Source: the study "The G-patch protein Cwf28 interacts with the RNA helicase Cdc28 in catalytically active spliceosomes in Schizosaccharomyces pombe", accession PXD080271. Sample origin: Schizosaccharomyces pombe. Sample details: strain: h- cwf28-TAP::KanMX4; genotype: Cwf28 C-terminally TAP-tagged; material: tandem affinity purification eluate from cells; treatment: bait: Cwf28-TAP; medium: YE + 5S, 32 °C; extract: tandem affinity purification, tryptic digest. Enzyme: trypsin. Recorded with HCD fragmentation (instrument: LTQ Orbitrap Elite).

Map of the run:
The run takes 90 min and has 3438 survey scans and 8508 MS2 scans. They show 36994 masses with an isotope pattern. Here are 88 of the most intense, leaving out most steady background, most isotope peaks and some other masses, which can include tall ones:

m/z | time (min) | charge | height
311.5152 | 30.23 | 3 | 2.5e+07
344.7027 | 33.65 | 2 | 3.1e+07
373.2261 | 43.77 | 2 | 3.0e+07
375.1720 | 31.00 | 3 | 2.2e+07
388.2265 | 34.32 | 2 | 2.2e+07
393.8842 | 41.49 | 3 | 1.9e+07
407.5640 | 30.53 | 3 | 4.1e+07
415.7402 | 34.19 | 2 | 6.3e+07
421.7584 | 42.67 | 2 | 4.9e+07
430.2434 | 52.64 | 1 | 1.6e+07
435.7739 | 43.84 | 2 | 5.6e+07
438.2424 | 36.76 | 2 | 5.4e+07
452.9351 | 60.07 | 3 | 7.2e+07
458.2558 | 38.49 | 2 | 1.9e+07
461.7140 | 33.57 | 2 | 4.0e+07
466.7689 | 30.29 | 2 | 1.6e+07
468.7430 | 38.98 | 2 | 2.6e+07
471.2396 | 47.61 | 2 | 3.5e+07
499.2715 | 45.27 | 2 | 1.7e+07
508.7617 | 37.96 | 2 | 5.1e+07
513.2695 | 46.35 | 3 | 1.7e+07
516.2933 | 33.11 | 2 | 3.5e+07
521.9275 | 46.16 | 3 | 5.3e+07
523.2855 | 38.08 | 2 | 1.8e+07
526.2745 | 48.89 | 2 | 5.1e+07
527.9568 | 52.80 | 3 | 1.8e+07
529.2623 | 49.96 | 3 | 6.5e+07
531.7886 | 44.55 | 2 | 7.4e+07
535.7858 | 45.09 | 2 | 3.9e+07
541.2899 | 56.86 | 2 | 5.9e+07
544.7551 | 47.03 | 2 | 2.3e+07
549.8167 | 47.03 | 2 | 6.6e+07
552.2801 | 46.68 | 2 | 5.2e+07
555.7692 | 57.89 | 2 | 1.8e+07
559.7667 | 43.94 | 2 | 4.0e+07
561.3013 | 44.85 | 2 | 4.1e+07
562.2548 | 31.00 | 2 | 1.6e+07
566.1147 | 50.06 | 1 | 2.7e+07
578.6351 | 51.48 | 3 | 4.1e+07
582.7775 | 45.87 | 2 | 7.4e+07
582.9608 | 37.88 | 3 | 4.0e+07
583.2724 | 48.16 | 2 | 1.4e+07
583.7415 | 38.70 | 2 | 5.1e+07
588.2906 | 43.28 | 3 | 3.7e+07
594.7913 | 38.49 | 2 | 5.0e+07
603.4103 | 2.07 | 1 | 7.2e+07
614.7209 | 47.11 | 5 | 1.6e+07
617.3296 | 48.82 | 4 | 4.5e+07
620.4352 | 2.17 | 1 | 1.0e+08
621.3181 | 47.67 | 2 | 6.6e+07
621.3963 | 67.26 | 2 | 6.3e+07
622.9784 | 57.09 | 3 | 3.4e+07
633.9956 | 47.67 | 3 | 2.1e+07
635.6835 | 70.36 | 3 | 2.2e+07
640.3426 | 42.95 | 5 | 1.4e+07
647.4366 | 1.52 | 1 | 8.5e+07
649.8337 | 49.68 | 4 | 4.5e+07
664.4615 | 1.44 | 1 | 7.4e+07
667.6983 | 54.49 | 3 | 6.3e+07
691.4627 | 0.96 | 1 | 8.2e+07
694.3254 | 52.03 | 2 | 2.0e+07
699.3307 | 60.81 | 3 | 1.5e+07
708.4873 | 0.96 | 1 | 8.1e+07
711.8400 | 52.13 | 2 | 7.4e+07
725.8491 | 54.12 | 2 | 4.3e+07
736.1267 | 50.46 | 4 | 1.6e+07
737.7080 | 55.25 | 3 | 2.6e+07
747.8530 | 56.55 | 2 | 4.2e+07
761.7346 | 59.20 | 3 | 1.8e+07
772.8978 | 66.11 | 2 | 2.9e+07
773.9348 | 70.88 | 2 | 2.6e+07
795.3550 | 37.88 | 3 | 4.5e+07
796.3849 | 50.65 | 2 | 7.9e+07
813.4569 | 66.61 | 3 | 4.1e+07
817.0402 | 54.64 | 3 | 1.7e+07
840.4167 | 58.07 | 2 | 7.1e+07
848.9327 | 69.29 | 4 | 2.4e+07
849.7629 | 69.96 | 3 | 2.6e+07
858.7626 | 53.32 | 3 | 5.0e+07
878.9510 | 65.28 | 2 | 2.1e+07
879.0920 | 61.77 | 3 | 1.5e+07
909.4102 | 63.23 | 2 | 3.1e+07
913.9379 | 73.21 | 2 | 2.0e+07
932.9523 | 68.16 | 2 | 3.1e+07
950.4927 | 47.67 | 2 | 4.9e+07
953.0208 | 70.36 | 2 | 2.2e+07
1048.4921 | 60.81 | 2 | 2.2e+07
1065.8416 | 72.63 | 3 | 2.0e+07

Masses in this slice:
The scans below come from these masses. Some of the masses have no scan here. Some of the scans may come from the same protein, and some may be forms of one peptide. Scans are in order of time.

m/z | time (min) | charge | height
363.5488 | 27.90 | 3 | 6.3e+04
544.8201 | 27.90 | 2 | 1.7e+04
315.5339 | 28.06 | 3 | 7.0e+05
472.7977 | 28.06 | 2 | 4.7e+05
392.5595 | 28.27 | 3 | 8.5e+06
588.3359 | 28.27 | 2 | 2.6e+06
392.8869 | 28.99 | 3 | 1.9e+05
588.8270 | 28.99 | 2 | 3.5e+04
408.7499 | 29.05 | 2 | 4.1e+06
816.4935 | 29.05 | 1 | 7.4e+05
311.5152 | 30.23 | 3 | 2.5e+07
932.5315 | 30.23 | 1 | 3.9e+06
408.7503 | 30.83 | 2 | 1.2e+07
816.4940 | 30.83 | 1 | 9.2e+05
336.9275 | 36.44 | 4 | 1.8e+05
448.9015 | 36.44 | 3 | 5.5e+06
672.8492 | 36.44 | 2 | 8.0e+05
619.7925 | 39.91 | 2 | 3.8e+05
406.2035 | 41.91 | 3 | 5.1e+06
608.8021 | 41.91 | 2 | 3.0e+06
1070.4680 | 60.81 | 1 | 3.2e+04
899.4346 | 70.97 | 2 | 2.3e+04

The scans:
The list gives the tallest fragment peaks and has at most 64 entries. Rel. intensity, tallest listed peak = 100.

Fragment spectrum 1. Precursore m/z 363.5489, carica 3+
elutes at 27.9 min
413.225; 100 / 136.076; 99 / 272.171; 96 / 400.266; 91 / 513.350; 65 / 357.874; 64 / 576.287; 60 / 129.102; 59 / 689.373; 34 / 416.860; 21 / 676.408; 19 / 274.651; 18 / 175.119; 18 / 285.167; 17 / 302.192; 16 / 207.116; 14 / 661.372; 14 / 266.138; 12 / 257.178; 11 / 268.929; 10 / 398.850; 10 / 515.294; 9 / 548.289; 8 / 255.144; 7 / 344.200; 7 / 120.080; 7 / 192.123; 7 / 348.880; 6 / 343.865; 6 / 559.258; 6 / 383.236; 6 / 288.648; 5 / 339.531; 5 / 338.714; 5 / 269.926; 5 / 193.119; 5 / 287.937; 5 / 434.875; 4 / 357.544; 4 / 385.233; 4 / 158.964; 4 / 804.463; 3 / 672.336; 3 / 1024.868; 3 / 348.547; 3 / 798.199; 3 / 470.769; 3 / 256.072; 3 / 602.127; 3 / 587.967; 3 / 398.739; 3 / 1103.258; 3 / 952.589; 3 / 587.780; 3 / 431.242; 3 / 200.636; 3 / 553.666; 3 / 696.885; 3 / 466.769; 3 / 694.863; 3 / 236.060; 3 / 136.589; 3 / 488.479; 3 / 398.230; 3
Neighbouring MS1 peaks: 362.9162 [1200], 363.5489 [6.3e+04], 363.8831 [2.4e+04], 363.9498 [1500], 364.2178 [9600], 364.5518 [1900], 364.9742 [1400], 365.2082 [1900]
Peptide: RQQYLKPR (secure)
Fragment assignments:
  413.225 b3
  136.076 imm(Y)
  272.171 y2
  400.266 y3
  513.350 y4
  357.874 parent-NH3+++
  576.287 b4
  689.373 b5
  676.408 y5
  175.119 y1
  285.167 b2
  207.116 b3++
  257.178 y4++
  255.144 y2-NH3
  192.123 y3-NH3++
  559.258 b4-NH3
  383.236 y3-NH3
  288.648 b4++
  338.714 y5++
  357.544 parent-H2O+++
  385.233 a3
  200.636 y3++
  466.769 y7++
  136.589 y2++

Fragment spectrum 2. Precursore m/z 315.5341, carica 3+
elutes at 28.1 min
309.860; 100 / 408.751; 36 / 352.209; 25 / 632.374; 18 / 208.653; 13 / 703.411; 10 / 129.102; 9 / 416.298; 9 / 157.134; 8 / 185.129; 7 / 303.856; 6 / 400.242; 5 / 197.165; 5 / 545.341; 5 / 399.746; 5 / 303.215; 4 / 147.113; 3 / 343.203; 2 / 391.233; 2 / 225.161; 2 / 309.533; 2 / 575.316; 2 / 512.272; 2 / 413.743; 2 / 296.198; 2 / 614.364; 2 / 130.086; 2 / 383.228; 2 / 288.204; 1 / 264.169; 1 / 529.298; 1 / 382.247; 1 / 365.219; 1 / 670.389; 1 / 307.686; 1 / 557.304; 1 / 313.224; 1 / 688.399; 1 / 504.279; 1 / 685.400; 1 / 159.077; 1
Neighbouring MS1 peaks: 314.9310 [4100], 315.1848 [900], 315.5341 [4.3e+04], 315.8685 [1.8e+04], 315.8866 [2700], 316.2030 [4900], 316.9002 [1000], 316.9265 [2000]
Peptide: KLASELRK (secure)
Fragment assignments:
  309.860 parent-NH3+++
  408.751 y7++
  352.209 y6++
  632.374 y5
  208.653 y3++
  703.411 y6
  129.102 y1-H2O
  416.298 y3
  157.134 internal LA-CO
  185.129 internal LA
  400.242 y7-NH3++
  545.341 y4
  399.746 b7++
  303.215 y2
  147.113 y1
  343.203 y6-H2O++
  391.233 b7-NH3++
  225.161 b2-NH3
  309.533 parent-H2O+++
  512.272 b5-NH3
  296.198 b3-NH3
  614.364 y5-H2O
  130.086 y1-NH3
  383.228 b4-NH3
  264.169 y4-H2O++
  529.298 b5
  382.247 b4-H2O
  307.686 y5-H2O++
  313.224 b3
  685.400 y6-H2O
  159.077 internal AS

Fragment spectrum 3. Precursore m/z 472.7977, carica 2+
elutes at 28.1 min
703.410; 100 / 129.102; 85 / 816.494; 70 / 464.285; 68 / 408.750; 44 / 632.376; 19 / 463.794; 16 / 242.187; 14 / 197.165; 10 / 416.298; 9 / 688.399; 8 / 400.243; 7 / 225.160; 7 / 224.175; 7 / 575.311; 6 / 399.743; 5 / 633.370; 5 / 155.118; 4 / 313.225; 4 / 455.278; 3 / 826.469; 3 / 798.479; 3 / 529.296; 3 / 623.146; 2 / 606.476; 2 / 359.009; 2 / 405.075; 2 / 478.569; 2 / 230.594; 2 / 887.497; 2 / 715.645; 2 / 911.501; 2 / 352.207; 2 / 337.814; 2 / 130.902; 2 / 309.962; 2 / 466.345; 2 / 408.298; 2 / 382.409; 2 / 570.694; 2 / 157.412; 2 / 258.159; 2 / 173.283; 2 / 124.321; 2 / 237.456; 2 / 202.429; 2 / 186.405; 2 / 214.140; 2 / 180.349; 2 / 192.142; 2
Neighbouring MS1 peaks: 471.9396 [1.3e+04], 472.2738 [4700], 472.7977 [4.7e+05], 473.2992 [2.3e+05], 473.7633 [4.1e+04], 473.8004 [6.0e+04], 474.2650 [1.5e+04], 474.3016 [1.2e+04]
The same neutral mass as scan 2, in a different charge state and at about the same time. Shared peaks include that scan's b3, b5, b7++, y3, y5, y6, y6++ and y7++.
Peptide: KLASELRK (secure)
Fragment assignments:
  703.410 y6
  129.102 y1-H2O
  816.494 y7
  464.285 parent-NH3++
  408.750 y7++
  632.376 y5
  463.794 parent-H2O++
  242.187 b2
  416.298 y3
  400.243 y7-NH3++
  225.160 b2-NH3
  224.175 b2-H2O
  399.743 b7++
  313.225 b3
  798.479 b7
  529.296 b5
  352.207 y6++

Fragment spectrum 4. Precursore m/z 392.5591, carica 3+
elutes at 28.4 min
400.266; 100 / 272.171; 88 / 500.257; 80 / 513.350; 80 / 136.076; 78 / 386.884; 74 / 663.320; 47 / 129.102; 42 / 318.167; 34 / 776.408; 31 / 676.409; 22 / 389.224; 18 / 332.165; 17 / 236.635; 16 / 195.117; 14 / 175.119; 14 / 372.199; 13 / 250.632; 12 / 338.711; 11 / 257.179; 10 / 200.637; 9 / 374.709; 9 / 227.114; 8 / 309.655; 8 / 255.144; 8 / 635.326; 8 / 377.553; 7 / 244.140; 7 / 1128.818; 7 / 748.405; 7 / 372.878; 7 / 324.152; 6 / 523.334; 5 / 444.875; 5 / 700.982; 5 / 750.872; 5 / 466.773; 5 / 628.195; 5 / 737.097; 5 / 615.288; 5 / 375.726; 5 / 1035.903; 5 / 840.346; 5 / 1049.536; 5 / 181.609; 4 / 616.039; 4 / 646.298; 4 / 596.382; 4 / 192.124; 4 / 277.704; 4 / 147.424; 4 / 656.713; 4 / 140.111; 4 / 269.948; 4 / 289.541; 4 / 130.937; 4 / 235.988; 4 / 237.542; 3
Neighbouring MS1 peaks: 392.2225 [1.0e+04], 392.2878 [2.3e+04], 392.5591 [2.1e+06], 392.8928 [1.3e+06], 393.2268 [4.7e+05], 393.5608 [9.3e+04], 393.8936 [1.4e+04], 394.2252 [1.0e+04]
Relative to scan 1, the neutral mass is about 87.03 Da heavier. The peaks in common include scan 1's y2, y3, y3++, y4, y4++, y5, y5++ and y7++. Moved by the same mass, divided by the ion's charge: scan 1's b2 to 372.199 (b3 here), b3 to 500.257 (b4 here), b3++ to 250.632 (b4++ here), b4 to 663.320 (b5 here), b4++ to 332.165 (b5++ here).
Peptide: SRQQYLKPR (secure)
Fragment assignments:
  400.266 y3
  272.171 y2
  500.257 b4
  513.350 y4
  136.076 imm(Y)
  386.884 parent-NH3+++
  663.320 b5
  776.408 b6
  676.409 y5
  332.165 b5++
  175.119 y1
  372.199 b3
  250.632 b4++
  338.711 y5++
  257.179 y4++
  200.637 y3++
  227.114 b2-NH3
  255.144 y2-NH3
  635.326 a5
  244.140 b2
  748.405 a6
  466.773 y7++
  646.298 b5-NH3
  192.124 y3-NH3++

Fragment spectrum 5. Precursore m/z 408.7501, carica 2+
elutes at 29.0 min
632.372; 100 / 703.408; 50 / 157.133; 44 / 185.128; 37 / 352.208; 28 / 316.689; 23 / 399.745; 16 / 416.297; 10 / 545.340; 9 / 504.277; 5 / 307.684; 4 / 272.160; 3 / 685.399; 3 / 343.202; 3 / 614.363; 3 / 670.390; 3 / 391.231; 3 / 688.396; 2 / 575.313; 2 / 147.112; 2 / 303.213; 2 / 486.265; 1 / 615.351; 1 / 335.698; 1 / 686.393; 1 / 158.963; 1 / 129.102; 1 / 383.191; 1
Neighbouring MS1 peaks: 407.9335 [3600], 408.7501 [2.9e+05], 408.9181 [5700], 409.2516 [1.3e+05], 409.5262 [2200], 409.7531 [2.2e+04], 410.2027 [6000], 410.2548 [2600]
Against scan 2, this peptide measures about 128.09 Da lighter. Shared peaks include scan 2's y1, y2, y3, y4, y5, y6 and y6++. Shifted by that mass, divided by the ion's charge: that scan's b3 to 185.128 (b2 here), b7++ to 335.698 (b6++ here).
Peptide: LASELRK (secure)
Fragment assignments:
  632.372 y5
  703.408 y6
  157.133 a2
  185.128 b2
  352.208 y6++
  316.689 y5++
  399.745 parent-H2O++
  416.297 y3
  545.340 y4
  307.684 y5-H2O++
  272.160 b3
  685.399 y6-H2O
  343.202 y6-H2O++
  614.363 y5-H2O
  670.390 b6
  147.112 y1
  303.213 y2
  486.265 internal SELR
  615.351 y5-NH3
  335.698 b6++
  129.102 y1-H2O
  383.191 b4-H2O

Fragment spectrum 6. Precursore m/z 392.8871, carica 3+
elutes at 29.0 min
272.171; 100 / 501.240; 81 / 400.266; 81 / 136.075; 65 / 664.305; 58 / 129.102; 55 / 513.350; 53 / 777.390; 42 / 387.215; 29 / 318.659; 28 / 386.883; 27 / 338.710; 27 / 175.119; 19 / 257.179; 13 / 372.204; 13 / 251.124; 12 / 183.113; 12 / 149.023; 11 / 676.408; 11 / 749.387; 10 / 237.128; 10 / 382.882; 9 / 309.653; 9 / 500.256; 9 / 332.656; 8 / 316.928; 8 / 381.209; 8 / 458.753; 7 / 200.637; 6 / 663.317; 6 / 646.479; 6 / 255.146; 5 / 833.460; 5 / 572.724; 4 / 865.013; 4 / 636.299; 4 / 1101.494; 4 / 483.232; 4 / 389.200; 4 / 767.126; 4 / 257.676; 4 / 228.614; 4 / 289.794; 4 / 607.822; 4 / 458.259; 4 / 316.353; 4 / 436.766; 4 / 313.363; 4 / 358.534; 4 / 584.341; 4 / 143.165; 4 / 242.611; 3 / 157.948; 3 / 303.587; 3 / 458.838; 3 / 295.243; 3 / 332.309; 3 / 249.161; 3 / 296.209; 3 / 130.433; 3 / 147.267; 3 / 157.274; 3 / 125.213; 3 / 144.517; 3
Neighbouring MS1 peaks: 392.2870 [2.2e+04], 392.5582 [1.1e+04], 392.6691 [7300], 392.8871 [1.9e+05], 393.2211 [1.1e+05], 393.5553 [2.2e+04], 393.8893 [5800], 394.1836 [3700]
Compared with scan 4, this peptide measures about 0.98 Da heavier. Recurring here: scan 4's y1, y2, y3, y3++, y4, y4++, y5 and y5++. Moved by the same mass, divided by the ion's charge: scan 4's b4 to 501.240, b4++ to 251.124, b5 to 664.305, b5++ to 332.656, b6 to 777.390.
Peptide: SRQQ[+0.9840]YLKPR (probable); else SRQ[+0.9840]QYLKPR (outside chance)
Localization is not certain.
Fragment assignments, assuming the first:
  272.171 y2
  501.240 b4
  400.266 y3
  136.075 imm(Y)
  664.305 b5
  513.350 y4
  777.390 b6
  387.215 parent-NH3+++
  386.883 parent-H2O+++
  338.710 y5++
  175.119 y1
  257.179 y4++
  251.124 b4++
  676.408 y5
  332.656 b5++
  200.637 y3++
  255.146 y2-NH3
  483.232 b4-H2O
  389.200 b6++
  242.611 b4-NH3++

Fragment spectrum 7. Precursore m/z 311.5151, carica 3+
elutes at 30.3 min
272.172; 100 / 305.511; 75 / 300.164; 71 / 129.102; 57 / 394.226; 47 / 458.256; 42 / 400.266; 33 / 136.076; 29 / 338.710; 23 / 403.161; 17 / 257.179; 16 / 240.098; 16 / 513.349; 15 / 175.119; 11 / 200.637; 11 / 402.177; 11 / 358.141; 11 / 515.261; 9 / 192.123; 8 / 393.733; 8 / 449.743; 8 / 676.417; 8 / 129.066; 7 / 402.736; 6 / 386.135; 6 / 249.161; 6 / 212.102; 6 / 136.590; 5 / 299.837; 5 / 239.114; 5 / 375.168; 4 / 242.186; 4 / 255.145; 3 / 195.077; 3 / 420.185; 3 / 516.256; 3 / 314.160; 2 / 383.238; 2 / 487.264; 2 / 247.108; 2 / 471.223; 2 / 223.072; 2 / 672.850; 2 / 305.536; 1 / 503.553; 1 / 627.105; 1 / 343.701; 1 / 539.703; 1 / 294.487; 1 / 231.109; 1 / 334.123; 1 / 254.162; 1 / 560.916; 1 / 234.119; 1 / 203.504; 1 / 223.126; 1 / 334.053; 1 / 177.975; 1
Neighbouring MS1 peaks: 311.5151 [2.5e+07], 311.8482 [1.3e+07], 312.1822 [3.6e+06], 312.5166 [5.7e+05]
Compared with scan 1, the neutral mass is about 156.10 Da lighter. The peaks in common include that scan's y2, y2++, y3, y3++, y4, y4++, y5 and y5++. Moved by the same mass: that scan's b4 to 420.185 (b3 here).
Peptide: QQYLKPR (secure)
Fragment assignments:
  272.172 y2
  305.511 parent-H2O+++
  394.226 y6-NH3++
  400.266 y3
  136.076 imm(Y)
  338.710 y5++
  403.161 b3-NH3
  257.179 y4++
  240.098 b2-NH3
  513.349 y4
  175.119 y1
  200.637 y3++
  402.177 b3-H2O
  515.261 b4-H2O
  192.123 y3-NH3++
  676.417 y5
  402.736 y6++
  136.590 y2++
  239.114 b2-H2O
  242.186 internal LK
  255.145 y2-NH3
  420.185 b3
  383.238 y3-NH3
  254.162 y2-H2O

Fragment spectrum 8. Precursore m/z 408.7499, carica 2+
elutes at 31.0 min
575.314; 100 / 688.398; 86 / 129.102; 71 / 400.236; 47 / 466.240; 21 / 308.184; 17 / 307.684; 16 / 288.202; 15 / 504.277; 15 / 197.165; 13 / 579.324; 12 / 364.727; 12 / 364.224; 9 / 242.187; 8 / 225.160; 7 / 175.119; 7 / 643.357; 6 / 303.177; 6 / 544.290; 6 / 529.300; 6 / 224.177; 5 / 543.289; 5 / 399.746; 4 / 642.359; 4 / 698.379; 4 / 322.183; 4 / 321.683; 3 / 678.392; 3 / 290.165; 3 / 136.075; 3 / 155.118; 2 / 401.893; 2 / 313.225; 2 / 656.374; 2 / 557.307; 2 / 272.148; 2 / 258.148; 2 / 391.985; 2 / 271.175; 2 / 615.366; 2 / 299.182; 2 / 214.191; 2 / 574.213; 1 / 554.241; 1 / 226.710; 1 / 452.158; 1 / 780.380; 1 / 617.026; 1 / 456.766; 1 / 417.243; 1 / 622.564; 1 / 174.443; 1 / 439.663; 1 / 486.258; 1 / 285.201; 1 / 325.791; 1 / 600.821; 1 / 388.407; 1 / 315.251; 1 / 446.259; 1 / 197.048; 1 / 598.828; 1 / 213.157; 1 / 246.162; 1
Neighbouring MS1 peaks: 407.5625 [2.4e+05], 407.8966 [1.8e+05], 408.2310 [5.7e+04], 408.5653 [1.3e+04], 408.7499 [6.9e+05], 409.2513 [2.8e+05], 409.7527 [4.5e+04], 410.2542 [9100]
Against scan 2, this peptide measures about 128.10 Da lighter. The peaks in common include that scan's b3 and b5. Shifted by that mass: that scan's y2 to 175.119 (y1 here), y3 to 288.202 (y2 here), y4 to 417.243 (y3 here), y5 to 504.277 (y4 here), y6 to 575.314 (y5 here).
Peptide: KLASELR (secure)
Fragment assignments:
  575.314 y5
  688.398 y6
  400.236 parent-NH3++
  288.202 y2
  504.277 y4
  242.187 b2
  225.160 b2-NH3
  175.119 y1
  529.300 b5
  224.177 b2-H2O
  399.746 parent-H2O++
  313.225 b3
  557.307 y5-H2O
  271.175 y2-NH3
  214.191 a2
  417.243 y3
Likely interfering peptide: RKEEVLYQR, charge 3, m/z 407.56; its peaks: b2 285.201, y2 303.177, y3 466.240, b4 543.289, y4 579.324, b5 642.359, y5 678.392

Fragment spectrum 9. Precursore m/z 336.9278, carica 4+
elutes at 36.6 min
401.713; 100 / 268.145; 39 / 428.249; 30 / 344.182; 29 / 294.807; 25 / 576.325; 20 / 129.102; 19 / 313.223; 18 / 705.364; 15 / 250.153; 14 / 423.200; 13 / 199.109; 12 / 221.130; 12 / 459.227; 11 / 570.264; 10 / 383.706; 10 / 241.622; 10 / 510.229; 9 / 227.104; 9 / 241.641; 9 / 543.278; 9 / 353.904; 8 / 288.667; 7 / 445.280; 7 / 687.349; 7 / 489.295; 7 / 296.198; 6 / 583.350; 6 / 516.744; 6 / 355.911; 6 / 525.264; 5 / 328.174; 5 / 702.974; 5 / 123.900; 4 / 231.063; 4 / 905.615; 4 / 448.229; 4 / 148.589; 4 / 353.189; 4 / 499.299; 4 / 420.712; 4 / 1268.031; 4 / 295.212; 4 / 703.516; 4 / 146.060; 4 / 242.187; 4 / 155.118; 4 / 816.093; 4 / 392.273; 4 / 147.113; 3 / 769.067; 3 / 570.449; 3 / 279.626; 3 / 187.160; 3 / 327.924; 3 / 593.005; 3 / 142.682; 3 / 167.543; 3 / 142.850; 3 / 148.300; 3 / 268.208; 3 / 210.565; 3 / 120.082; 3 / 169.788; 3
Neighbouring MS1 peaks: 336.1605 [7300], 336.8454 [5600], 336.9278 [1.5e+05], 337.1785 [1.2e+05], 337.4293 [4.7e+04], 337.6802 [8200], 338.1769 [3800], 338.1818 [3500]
Peptide: KLADDPESWRK (secure)
Fragment assignments:
  401.713 y6++
  268.145 y6+++
  428.249 b4
  344.182 y5-H2O++
  576.325 y4
  129.102 y1-H2O
  313.223 b3
  705.364 y5
  199.109 internal PE-CO
  459.227 y7++
  227.104 internal PE
  543.278 b5
  288.667 y4++
  687.349 y5-H2O
  489.295 y3
  296.198 b3-NH3
  516.744 y8++
  525.264 b5-H2O
  231.063 internal DD
  353.189 y5++
  295.212 b3-H2O
  242.187 b2
  147.113 y1

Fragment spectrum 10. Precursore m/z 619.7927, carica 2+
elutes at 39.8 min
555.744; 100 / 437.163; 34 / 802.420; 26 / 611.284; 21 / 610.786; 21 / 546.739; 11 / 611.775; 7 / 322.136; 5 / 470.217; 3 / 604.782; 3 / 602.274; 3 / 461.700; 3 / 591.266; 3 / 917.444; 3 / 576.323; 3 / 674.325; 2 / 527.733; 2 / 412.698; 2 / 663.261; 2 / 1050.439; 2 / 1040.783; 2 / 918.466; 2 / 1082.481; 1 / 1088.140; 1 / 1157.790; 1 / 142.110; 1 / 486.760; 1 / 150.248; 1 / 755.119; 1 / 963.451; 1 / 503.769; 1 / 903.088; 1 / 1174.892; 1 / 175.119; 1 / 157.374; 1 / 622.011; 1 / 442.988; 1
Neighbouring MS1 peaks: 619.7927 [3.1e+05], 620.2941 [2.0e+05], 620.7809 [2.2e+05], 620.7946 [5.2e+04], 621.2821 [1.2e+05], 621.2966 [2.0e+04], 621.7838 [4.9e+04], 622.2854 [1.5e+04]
Compared with scan 9, this peptide measures about 106.11 Da lighter. Shared peaks include that scan's y4. Moved by the same mass: scan 9's b4 to 322.136 (b3 here), b5 to 437.163 (b4 here).
Peptide: LADDPESWRK with a sodium ion in place of a proton (+21.982 Da) (unlocalised) (probable)
Fragment assignments:
  437.163 b4
  802.420 y6
  611.284 parent-NH3++
  610.786 parent-H2O++
  546.739 b9++
  322.136 b3
  917.444 y7
  576.323 y4
  527.733 y8++
  663.261 b6

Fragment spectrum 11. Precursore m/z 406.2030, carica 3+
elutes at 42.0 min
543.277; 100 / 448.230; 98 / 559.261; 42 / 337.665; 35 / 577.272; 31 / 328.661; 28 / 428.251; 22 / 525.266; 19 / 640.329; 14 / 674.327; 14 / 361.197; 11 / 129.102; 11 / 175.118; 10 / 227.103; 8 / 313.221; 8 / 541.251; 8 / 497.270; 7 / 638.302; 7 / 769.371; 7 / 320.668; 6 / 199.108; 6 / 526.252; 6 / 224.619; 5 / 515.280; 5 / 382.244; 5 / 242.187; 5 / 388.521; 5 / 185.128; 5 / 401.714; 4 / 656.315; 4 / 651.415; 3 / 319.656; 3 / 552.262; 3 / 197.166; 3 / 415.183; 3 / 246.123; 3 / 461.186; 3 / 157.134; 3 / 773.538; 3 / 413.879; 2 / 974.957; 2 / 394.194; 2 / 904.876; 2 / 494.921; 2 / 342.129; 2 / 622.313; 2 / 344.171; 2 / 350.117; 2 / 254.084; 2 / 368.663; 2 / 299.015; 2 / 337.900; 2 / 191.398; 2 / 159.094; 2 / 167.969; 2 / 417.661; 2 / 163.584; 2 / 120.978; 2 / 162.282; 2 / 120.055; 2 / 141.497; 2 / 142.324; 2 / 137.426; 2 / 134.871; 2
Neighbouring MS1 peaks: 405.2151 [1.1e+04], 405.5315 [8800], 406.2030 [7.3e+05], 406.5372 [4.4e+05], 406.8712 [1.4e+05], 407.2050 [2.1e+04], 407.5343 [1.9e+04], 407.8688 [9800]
Compared with scan 9, the neutral mass is about 128.09 Da lighter. Recurring here: scan 9's b2, b3, b4 and b5. Shifted by that mass, divided by the ion's charge: that scan's y3 to 361.197 (y2 here), y4 to 448.230 (y3 here), y4++ to 224.619 (y3++ here), y5 to 577.272 (y4 here), y6++ to 337.665 (y5++ here).
Peptide: KLADDPESWR (secure)
Fragment assignments:
  543.277 b5
  448.230 y3
  559.261 y4-H2O
  337.665 y5++
  577.272 y4
  328.661 y5-H2O++
  428.251 b4
  525.266 b5-H2O
  640.329 b6
  674.327 y5
  361.197 y2
  175.118 y1
  227.103 internal PE
  313.221 b3
  769.371 b7
  320.668 b6++
  199.108 internal PE-CO
  526.252 b5-NH3
  224.619 y3++
  515.280 a5
  242.187 b2
  185.128 internal LA
  656.315 y5-H2O
  415.183 internal LADD
  157.134 internal LA-CO
  342.129 internal DPE
  622.313 b6-H2O
  344.171 y2-NH3
  159.094 imm(W)

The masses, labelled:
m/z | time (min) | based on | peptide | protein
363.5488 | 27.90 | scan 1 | RQQYLKPR | cdc28
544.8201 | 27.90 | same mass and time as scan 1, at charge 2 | RQQYLKPR | cdc28
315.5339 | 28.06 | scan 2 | KLASELRK | cdc28
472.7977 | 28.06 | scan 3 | KLASELRK | cdc28
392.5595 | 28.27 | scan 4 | SRQQYLKPR | cdc28
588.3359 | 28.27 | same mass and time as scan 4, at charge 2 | SRQQYLKPR | cdc28
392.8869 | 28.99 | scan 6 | SRQQ[+0.9840]YLKPR (site uncertain) | cdc28
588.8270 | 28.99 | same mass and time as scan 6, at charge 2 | SRQQ[+0.9840]YLKPR (site uncertain) | cdc28
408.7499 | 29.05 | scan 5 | LASELRK | cdc28
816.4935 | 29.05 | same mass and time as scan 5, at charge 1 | LASELRK | cdc28
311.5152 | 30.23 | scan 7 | QQYLKPR | cdc28
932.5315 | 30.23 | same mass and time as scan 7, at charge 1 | QQYLKPR | cdc28
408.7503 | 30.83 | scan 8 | KLASELR | cdc28
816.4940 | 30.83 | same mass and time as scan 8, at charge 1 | KLASELR | cdc28
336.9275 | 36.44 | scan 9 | KLADDPESWRK | cdc28
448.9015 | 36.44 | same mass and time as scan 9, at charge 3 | KLADDPESWRK | cdc28
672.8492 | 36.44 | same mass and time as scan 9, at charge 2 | KLADDPESWRK | cdc28
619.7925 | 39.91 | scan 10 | LADDPESWRK with a sodium ion in place of a proton (+21.982 Da); the site is not settled | cdc28
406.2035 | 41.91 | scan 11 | KLADDPESWR | cdc28
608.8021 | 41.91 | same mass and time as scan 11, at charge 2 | KLADDPESWR | cdc28
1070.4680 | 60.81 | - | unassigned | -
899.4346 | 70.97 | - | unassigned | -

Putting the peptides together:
- Scans 1, 2, 3, 4, 5, 6, 7, 8, 9, 10 and 11: 9 peptides of Pre-mRNA-splicing factor ATP-dependent RNA helicase-like protein cdc28 (cdc28, Q10752). These scans cover residues 220-237 and 239-247 of its 1055 residues.